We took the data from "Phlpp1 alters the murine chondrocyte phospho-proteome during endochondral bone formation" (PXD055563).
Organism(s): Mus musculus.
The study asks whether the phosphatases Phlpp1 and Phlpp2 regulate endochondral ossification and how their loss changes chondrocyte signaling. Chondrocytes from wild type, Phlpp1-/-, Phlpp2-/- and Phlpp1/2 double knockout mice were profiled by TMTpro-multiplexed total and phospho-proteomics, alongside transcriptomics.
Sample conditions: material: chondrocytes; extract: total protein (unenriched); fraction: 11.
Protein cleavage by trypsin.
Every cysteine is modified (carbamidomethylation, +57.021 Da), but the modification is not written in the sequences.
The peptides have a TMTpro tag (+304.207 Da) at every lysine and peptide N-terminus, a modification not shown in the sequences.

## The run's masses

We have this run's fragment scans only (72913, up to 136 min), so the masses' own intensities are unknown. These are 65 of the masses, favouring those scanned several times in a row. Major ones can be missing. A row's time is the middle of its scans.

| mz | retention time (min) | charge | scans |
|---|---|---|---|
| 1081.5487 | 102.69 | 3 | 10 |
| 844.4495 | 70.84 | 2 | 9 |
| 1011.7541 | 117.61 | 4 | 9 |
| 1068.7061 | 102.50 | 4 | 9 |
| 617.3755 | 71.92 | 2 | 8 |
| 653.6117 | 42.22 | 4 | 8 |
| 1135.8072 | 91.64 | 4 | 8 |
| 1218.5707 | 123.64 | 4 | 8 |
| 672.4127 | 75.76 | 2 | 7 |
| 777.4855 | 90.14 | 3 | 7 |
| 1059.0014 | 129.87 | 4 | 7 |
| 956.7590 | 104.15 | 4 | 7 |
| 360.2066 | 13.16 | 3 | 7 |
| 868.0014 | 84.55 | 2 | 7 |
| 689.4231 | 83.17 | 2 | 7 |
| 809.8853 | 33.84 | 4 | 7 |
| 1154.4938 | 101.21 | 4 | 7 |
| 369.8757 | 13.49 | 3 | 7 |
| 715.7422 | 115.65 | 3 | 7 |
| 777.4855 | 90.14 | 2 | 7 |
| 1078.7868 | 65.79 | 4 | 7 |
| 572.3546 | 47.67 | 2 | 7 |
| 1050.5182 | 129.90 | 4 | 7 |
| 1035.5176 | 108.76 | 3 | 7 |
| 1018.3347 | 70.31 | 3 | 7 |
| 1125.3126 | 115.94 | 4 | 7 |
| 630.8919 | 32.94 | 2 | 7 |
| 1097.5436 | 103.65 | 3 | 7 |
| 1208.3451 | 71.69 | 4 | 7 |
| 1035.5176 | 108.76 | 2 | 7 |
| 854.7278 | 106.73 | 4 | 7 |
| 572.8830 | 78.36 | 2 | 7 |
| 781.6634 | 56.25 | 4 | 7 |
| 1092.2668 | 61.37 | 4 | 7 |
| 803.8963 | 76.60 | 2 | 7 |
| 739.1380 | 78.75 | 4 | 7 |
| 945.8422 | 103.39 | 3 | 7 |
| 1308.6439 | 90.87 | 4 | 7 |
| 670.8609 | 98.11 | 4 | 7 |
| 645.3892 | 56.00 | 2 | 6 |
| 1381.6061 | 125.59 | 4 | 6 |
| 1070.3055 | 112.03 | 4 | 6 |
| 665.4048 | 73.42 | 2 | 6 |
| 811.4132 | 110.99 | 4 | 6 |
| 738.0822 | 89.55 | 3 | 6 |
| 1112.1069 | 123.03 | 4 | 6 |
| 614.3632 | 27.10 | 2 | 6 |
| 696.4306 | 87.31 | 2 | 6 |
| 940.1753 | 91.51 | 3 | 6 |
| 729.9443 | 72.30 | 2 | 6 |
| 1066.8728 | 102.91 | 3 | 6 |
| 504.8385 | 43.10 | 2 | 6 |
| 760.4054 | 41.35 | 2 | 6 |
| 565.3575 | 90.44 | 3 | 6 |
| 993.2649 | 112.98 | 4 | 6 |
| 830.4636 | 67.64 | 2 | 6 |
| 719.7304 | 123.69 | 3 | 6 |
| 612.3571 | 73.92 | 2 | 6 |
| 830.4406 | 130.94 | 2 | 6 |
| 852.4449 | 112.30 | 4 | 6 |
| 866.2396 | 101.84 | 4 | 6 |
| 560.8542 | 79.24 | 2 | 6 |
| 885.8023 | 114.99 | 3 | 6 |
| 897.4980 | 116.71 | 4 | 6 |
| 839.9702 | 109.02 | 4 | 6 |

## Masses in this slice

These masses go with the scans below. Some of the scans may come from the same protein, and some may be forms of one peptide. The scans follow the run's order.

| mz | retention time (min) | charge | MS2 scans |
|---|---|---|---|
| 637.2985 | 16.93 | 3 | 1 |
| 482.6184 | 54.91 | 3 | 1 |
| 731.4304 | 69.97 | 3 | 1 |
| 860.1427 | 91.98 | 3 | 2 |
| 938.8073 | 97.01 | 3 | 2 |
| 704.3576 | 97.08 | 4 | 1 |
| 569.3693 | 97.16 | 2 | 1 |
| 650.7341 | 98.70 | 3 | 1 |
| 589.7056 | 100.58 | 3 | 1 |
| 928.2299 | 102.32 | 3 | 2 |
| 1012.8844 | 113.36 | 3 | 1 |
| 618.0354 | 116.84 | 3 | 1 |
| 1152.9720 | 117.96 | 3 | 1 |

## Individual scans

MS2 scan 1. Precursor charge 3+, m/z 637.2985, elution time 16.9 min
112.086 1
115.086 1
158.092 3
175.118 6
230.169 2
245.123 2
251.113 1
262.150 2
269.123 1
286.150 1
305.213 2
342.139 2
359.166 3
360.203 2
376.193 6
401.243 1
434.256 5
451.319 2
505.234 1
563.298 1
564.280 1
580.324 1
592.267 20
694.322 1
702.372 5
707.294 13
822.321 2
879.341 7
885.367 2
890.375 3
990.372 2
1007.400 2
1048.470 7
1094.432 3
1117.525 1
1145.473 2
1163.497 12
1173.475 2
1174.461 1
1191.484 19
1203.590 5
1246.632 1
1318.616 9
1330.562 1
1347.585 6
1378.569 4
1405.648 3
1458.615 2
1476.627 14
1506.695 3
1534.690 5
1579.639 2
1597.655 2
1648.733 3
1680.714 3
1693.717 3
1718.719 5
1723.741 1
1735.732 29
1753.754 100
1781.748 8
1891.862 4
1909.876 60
Identified fragments:
175.12  y1+ +R
262.15  y2+ +S
376.19  y3+ +N
505.23  y4+ +E
592.27  y5+ +S
707.29  y6+ +D
822.32  y7+ +D
879.34  y8+ +G
1007.40  y9+ +Q
1094.43  y10+ +S
1191.48  y11+ +P
1347.59  y12+ +R
1476.63  y13+ +E
434.26  b1+ +E
563.30  b2+ +E
360.20  b3++ +R
1203.59  b8+
1318.62  b9+ +D
1405.65  b10+ +S
1534.69  b11+ +E
1648.73  b12+ +N
158.09  y1-NH3+
245.12  y2-NH3+
359.17  y3-NH3+
990.37  y9-NH3+
1173.48  y11-H2O+
1174.46  y11-NH3+
1330.56  y12-NH3+
1458.62  y13-H2O+
702.37  b3-NH3+
694.32  b10-H2O++
1506.70  a11+
1909.88  prec+
112.09  immonium R-NH3
305.21  whole tag
Suggested sequence: EERPSQGDDSENSR, near certain

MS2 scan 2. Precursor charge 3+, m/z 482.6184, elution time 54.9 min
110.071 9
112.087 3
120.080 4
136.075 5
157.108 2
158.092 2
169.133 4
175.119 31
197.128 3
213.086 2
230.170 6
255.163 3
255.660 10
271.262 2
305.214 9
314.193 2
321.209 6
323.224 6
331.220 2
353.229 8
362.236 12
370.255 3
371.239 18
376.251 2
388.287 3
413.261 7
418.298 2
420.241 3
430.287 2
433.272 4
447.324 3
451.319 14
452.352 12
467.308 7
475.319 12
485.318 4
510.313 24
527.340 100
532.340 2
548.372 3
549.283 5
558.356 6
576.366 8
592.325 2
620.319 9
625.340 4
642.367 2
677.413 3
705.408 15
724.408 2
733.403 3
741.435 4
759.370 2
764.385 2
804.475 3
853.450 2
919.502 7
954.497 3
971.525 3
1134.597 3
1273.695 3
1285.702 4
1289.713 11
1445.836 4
Identified fragments:
175.12  y1+ +R
331.22  y2+ +R
430.29  y3+ +V
527.34  y4+ +P
642.37  y5+ +D
741.44  y6+ +V
971.53  y8+ +TE
362.24  b1+ +G
475.32  b2+ +L
576.37  b3+ +T
705.41  b4+ +E
804.48  b5+ +V
919.50  b6+ +D
157.11  y1-H2O+
158.09  y1-NH3+
314.19  y2-NH3+
413.26  y3-NH3+
510.31  y4-NH3+
255.66  y4-NH3++
625.34  y5-NH3+
724.41  y6-NH3+
853.45  y7-NH3+
954.50  y8-NH3+
558.36  b3-H2O+
447.32  a2+
548.37  a3+
677.41  a4+
1445.84  prec+
169.13  internal PV-CO
197.13  internal PV
213.09  internal DP
353.23  internal PVR
112.09  immonium R-NH3
305.21  whole tag
Suggested sequence: GLTEVDPVRR, near certain

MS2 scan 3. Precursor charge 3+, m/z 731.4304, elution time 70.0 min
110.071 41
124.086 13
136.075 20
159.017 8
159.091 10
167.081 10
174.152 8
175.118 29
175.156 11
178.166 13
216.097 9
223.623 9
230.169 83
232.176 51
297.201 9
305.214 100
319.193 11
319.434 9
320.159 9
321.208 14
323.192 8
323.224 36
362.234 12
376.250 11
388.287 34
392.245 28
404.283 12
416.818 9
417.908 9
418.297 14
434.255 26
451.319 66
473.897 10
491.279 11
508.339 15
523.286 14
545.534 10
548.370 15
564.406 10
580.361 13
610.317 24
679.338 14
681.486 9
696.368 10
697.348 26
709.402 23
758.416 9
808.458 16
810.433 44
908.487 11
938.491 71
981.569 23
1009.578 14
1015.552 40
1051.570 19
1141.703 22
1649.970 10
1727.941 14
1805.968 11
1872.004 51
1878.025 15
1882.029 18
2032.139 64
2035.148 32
Identified fragments:
451.32  y1+ +K
580.36  y2+ +E
709.40  y3+ +E
1141.70  y4+ +K
392.25  b1+ +S
523.29  b2+ +M
610.32  b3+ +S
697.35  b4+ +S
810.43  b5+ +L
938.49  b6+ +Q
1051.57  b7+ +I
679.34  b4-H2O+
305.21  whole tag
Suggested sequence: SMSSLQIKEEK, near certain

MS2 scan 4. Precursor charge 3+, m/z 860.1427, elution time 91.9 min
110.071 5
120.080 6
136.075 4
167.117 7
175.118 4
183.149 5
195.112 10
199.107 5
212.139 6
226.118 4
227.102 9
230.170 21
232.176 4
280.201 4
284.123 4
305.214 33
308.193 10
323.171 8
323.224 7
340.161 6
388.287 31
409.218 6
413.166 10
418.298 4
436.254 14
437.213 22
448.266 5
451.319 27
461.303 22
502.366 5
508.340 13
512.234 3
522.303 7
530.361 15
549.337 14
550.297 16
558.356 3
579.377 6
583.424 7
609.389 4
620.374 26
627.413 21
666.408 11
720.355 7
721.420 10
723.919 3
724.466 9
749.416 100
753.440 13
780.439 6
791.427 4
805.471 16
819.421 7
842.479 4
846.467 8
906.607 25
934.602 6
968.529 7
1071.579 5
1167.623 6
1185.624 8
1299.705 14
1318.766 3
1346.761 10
Identified fragments:
451.32  y1+ +K
508.34  y2+ +G
609.39  y3+ +T
666.41  y4+ +G
753.44  y5+ +S
968.53  y7+ +SQ
1167.62  y9+ +AQ
436.25  b1+ +M
549.34  b2+ +L
620.37  b3+ +A
749.42  b4+ +E
846.47  b5+ +P
1071.58  b7+ +PQ
1185.62  b8+ +N
721.42  a4+
323.17  internal PPQ
340.16  internal PQN
437.21  internal PPQN
550.30  internal PPQNL
305.21  whole tag
Suggested sequence: MLAEPPQNLIAQSQSGTGK, near certain

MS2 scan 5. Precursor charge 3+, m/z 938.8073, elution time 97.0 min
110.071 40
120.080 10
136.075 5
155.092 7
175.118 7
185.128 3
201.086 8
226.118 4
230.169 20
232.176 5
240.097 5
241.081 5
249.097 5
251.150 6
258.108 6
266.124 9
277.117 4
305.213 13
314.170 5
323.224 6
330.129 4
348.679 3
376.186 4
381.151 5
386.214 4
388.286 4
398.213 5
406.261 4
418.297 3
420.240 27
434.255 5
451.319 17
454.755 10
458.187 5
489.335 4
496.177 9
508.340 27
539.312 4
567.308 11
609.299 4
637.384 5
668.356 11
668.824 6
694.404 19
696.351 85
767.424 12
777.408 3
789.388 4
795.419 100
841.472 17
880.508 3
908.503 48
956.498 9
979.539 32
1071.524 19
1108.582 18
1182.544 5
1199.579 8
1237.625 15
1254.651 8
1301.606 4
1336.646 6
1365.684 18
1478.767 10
Identified fragments:
451.32  y1+ +K
508.34  y2+ +G
637.38  y3+ +E
694.40  y4+ +G
841.47  y5+ +F
956.50  y6+ +D
1071.52  y7+ +D
1199.58  y8+ +Q
1336.65  y9+ +H
668.82  y9++
420.24  b1+ +D
567.31  b2+ +F
696.35  b3+ +E
795.42  b4+ +V
908.50  b5+ +I
979.54  b6+ +A
1108.58  b7+ +E
1237.63  b8+ +E
1365.68  b9+ +Q
1478.77  b10+ +I
1182.54  b18++
777.41  b4-H2O+
539.31  a2+
668.36  a3+
767.42  a4+
880.51  a5+
185.13  internal IA
201.09  internal AE
240.10  internal EQ-H2O
251.15  internal IH
258.11  internal EQ
266.12  internal HQ
277.12  internal FE
314.17  internal IAE
330.13  internal AEE
376.19  internal FEV
381.15  internal HQD
458.19  internal AEEQ
496.18  internal HQDD
110.07  immonium H
120.08  immonium F
305.21  whole tag
Suggested sequence: DFEVIAEEQIHQDDFGEGK, near certain

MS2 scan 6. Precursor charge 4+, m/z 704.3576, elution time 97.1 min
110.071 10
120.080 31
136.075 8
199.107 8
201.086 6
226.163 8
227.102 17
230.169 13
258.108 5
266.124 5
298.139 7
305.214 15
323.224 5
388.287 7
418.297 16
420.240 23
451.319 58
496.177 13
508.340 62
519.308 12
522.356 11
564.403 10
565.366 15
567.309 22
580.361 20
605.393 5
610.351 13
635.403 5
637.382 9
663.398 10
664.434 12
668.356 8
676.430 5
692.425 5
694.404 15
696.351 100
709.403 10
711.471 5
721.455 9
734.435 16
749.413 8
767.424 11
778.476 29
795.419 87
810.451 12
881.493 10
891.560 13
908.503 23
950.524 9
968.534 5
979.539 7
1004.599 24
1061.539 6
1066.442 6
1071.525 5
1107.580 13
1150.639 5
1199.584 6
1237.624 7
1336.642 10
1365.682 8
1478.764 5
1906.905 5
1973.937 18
Same neutral mass as scan 5, in a different charge state and at about the same time. The peaks in common include scan 5's b10+, y1+, y2+, y3+, y4+, y7+, y8+ and y9+.
Identified fragments:
451.32  y1+ +K
226.16  y1++
508.34  y2+ +G
637.38  y3+ +E
694.40  y4+ +G
1071.53  y7+ +DDF
1199.58  y8+ +Q
1336.64  y9+ +H
1906.91  y14+
420.24  b1+ +D
567.31  b2+ +F
696.35  b3+ +E
795.42  b4+ +V
908.50  b5+ +I
979.54  b6+ +A
1237.62  b8+ +EE
1365.68  b9+ +Q
1478.76  b10+ +I
1973.94  b14+
668.36  a3+
767.42  a4+
201.09  internal AE
258.11  internal EQ
266.12  internal HQ
496.18  internal HQDD
110.07  immonium H
120.08  immonium F
305.21  whole tag
Suggested sequence: DFEVIAEEQIHQDDFGEGK, near certain

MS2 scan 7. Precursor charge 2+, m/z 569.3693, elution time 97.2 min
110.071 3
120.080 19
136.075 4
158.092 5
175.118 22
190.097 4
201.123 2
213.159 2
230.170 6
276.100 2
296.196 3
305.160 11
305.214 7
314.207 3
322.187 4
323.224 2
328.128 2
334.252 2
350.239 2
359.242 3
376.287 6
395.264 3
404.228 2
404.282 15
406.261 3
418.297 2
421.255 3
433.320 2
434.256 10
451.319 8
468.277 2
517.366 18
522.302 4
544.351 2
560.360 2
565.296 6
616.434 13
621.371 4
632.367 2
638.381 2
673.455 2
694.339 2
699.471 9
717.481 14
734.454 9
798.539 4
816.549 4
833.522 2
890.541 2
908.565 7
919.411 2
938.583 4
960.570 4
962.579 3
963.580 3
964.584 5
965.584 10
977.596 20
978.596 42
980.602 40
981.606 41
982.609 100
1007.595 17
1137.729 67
Identified fragments:
175.12  y1+ +R
322.19  y2+ +F
421.26  y3+ +V
522.30  y4+ +T
621.37  y5+ +V
734.45  y6+ +L
404.28  b1+ +V
517.37  b2+ +L
616.43  b3+ +V
717.48  b4+ +T
816.55  b5+ +V
158.09  y1-NH3+
305.16  y2-NH3+
404.23  y3-NH3+
699.47  b4-H2O+
798.54  b5-H2O+
376.29  a1+
560.36  prec-H2O++
1137.73  prec+
296.20  internal LVT-H2O
314.21  internal LVT
120.08  immonium F
305.21  whole tag
Suggested sequence: VLVTVFR, near certain

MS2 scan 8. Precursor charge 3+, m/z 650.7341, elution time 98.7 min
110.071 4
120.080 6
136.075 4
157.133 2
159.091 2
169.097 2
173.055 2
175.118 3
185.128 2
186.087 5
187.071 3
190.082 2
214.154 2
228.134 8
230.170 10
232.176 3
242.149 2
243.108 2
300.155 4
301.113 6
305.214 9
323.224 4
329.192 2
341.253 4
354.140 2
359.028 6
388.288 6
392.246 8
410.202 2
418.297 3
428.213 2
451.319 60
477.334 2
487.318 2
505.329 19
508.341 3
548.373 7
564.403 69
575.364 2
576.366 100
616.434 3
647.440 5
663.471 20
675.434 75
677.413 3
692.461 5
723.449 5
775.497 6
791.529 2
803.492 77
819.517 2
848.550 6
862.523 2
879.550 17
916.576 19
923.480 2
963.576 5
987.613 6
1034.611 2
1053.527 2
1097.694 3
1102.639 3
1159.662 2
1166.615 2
Identified fragments:
451.32  y1+ +K
564.40  y2+ +L
663.47  y3+ +V
791.53  y4+ +Q
848.55  y5+ +G
963.58  y6+ +D
1034.61  y7+ +A
392.25  b1+ +S
505.33  b2+ +L
576.37  b3+ +A
675.43  b4+ +V
803.49  b5+ +Q
916.58  b6+ +L
987.61  b7+ +A
1102.64  b8+ +D
1159.66  b9+ +G
487.32  b2-H2O+
477.33  a2+
548.37  a3+
647.44  a4+
775.50  a5+
157.13  internal LA-CO
173.06  internal DG
185.13  internal LA
186.09  internal GQ
187.07  internal AD
214.15  internal QL-CO
228.13  internal VQ
242.15  internal QL
300.16  internal LAD
301.11  internal DGQ
428.21  internal QLAD
305.21  whole tag
Suggested sequence: SLAVQLADGQVLK, near certain

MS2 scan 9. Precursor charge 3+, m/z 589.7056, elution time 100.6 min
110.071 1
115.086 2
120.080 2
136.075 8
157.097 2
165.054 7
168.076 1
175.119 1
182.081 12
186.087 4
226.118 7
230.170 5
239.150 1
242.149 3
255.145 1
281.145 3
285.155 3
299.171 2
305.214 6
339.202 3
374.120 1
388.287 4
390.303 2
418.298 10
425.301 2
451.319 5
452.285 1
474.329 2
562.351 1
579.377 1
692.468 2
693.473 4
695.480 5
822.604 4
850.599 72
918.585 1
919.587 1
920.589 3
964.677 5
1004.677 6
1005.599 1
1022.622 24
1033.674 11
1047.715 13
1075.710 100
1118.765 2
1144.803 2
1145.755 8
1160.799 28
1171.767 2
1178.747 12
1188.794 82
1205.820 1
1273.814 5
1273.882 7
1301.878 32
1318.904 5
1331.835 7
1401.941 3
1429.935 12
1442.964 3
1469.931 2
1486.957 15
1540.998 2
Identified fragments:
182.08  y1+ +Y
418.30  b1+ +L
850.60  b2+ +K
474.33  b3++ +P
1075.71  b4+ +Q
1188.79  b5+ +L
1301.88  b6+ +L
1429.94  b7+ +Q
1486.96  b8+ +G
1171.77  b5-NH3+
1469.93  b8-NH3+
390.30  a1+
822.60  a2+
1047.72  a4+
1160.80  a5+
1273.88  a6+
1401.94  a7+
157.10  internal GV
186.09  internal QG
226.12  internal PQ
242.15  internal QL
285.16  internal QGV
299.17  internal LQG
339.20  internal PQL
452.29  internal PQLL
136.08  immonium Y
305.21  whole tag
Suggested sequence: LKPQLLQGVY, near certain

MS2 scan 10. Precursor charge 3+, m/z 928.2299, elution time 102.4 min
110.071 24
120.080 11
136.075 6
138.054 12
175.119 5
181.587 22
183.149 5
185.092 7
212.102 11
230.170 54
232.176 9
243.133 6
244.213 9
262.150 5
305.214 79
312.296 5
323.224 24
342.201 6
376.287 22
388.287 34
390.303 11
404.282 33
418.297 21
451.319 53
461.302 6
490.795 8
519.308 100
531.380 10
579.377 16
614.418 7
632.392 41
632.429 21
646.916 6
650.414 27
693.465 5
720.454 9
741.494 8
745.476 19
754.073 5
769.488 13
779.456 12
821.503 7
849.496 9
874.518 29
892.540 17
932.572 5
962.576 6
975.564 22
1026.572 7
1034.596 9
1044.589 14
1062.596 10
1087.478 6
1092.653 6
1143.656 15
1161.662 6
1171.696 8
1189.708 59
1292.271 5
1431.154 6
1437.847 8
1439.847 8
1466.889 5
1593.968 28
Identified fragments:
451.32  y1+ +K
579.38  y2+ +Q
650.41  y3+ +A
779.46  y4+ +E
892.54  y5+ +L
1092.65  y7+ +SI
1189.71  y8+ +P
404.28  b1+ +V
519.31  b2+ +D
632.39  b3+ +I
745.48  b4+ +I
874.52  b5+ +E
975.56  b6+ +T
1062.60  b7+ +S
1161.66  b8+ +V
1593.97  b9+ +K
1171.70  y8-H2O+
1044.59  b7-H2O+
1143.66  b8-H2O+
376.29  a1+
1034.60  a7+
185.09  internal PS
243.13  internal IE
342.20  internal DII
720.45  internal TSVK
305.21  whole tag
Suggested sequence: VDIIETSVKPSILEAQK, near certain

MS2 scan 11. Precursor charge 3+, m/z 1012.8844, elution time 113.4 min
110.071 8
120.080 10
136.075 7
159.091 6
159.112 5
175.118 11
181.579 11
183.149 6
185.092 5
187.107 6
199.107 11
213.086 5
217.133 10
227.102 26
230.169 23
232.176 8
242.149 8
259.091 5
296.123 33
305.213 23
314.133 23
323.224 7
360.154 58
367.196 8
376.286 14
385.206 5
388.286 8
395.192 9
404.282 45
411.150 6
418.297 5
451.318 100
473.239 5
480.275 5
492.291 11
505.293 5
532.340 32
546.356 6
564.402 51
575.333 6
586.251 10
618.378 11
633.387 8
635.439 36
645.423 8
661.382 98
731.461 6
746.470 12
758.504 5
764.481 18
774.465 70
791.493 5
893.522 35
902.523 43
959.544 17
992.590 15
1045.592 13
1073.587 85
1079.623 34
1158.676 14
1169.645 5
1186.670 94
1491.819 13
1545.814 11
Identified fragments:
451.32  y1+ +K
564.40  y2+ +L
635.44  y3+ +A
764.48  y4+ +E
893.52  y5+ +E
992.59  y6+ +V
1079.62  y7+ +S
1491.82  y11+
404.28  b1+ +V
532.34  b2+ +Q
661.38  b3+ +E
774.47  b4+ +L
902.52  b5+ +Q
959.54  b6+ +G
1073.59  b7+ +N
1186.67  b8+ +L
1545.81  b11+ +PFD
746.47  y4-H2O+
1169.65  b8-NH3+
376.29  a1+
633.39  a3+
1045.59  a7+
1158.68  a8+
159.11  internal SV-CO
185.09  internal DP-CO
187.11  internal SV
199.11  internal PE-CO
213.09  internal DP
227.10  internal PE
242.15  internal LQ
259.09  internal EE
296.12  internal PES-H2O
314.13  internal PES
360.15  internal PFD
473.24  internal LPFD
586.25  internal PFDPE
120.08  immonium F
305.21  whole tag
Suggested sequence: VQELQGNLPFDPESVSVEEALK, near certain

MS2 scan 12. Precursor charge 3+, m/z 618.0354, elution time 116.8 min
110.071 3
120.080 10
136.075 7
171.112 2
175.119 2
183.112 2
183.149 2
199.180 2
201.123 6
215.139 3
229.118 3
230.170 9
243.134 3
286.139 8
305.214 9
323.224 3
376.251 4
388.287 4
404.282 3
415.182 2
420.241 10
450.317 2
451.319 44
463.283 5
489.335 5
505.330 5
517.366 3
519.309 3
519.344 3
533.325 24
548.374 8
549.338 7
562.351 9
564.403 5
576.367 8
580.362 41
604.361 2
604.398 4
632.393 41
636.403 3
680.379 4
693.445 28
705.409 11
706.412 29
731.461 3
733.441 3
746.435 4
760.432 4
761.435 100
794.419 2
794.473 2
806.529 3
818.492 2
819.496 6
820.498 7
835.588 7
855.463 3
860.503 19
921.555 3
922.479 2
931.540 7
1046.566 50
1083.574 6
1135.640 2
Identified fragments:
451.32  y1+ +K
580.36  y2+ +E
693.45  y3+ +L
806.53  y4+ +I
921.56  y5+ +D
420.24  b1+ +D
533.33  b2+ +L
632.39  b3+ +V
761.44  b4+ +E
860.50  b5+ +V
931.54  b6+ +A
1046.57  b7+ +D
562.35  y2-H2O+
505.33  a2+
604.40  a3+
733.44  a4+
171.11  internal VA
201.12  internal VE-CO
215.14  internal LE-CO
229.12  internal VE
243.13  internal LE
286.14  internal VAD
415.18  internal EVAD
305.21  whole tag
Suggested sequence: DLVEVADILEK, near certain

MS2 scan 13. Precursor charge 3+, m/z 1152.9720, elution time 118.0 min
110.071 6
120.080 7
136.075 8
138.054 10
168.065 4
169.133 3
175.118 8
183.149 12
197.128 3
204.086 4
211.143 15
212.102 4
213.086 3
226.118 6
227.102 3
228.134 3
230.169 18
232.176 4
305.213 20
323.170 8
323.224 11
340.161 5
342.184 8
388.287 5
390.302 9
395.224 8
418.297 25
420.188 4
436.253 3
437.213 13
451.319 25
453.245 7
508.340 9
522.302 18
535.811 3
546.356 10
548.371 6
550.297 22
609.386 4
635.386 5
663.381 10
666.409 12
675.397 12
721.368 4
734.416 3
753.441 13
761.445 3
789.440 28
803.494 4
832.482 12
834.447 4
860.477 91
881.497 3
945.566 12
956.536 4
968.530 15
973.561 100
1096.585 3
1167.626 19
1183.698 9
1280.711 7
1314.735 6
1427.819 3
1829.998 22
Against scan 4, the neutral mass is about 878.49 Da heavier. Recurring here: that scan's y1+, y2+, y3+, y4+, y5+, y7+ and y9+. Moved by the same mass: that scan's b1+ to 1314.74 (b9+ here), b2+ to 1427.82 (b10+ here).
Identified fragments:
451.32  y1+ +K
508.34  y2+ +G
609.39  y3+ +T
666.41  y4+ +G
753.44  y5+ +S
881.50  y6+ +Q
968.53  y7+ +S
1096.59  y8+ +Q
1167.63  y9+ +A
1280.71  y10+ +I
1830.00  y15+
418.30  b1+ +I
546.36  b2+ +Q
675.40  b3+ +E
789.44  b4+ +N
860.48  b5+ +A
973.56  b6+ +L
1183.70  b8+ +PL
1314.74  b9+ +M
1427.82  b10+ +L
956.54  b6-NH3+
390.30  a1+
761.45  a4+
832.48  a5+
945.57  a6+
183.15  internal LP-CO
211.14  internal LP
226.12  internal PQ
227.10  internal EP
228.13  internal NL
323.17  internal PPQ
340.16  internal PQN
342.18  internal PLM
437.21  internal PPQN
453.25  internal PQNL
550.30  internal PPQNL
663.38  internal PPQNLI
305.21  whole tag
Suggested sequence: IQENALPLMLAEPPQNLIAQSQSGTGK, near certain

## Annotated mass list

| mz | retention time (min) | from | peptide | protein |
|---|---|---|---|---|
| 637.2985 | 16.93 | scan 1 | EERPSQGDDSENSR | Afdn |
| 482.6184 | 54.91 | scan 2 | GLTEVDPVRR | Elp1 |
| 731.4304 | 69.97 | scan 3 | SMSSLQIKEEK | Ddx19a |
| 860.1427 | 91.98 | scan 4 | MLAEPPQNLIAQSQSGTGK | Ddx19a |
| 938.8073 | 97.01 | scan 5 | DFEVIAEEQIHQDDFGEGK | Elp1 |
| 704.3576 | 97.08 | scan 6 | DFEVIAEEQIHQDDFGEGK | Elp1 |
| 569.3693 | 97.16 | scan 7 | VLVTVFR | Elp1 |
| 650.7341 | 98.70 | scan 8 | SLAVQLADGQVLK | Elp1 |
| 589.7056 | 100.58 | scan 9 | LKPQLLQGVY | Ddx19a |
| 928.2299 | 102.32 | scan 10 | VDIIETSVKPSILEAQK | Elp1 |
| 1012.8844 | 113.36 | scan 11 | VQELQGNLPFDPESVSVEEALK | Elp1 |
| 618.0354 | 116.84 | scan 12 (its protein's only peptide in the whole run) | DLVEVADILEK | Grpel2 (rests on one peptide) |
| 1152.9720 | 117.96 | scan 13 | IQENALPLMLAEPPQNLIAQSQSGTGK | a variant or close relative of Ddx19a |

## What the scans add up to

- Scans 2, 5, 6, 7, 8, 10 and 11: 6 peptides of Elongator complex protein 1 (Elp1, Q7TT37). These scans cover residues 40-49, 139-157, 399-405, 569-581, 859-880 and 1103-1119 of its 1333 residues.
- Scans 3, 4, 9 and 13: 4 peptides of ATP-dependent RNA helicase DDX19A (Ddx19a, Q61655) or of its close relatives.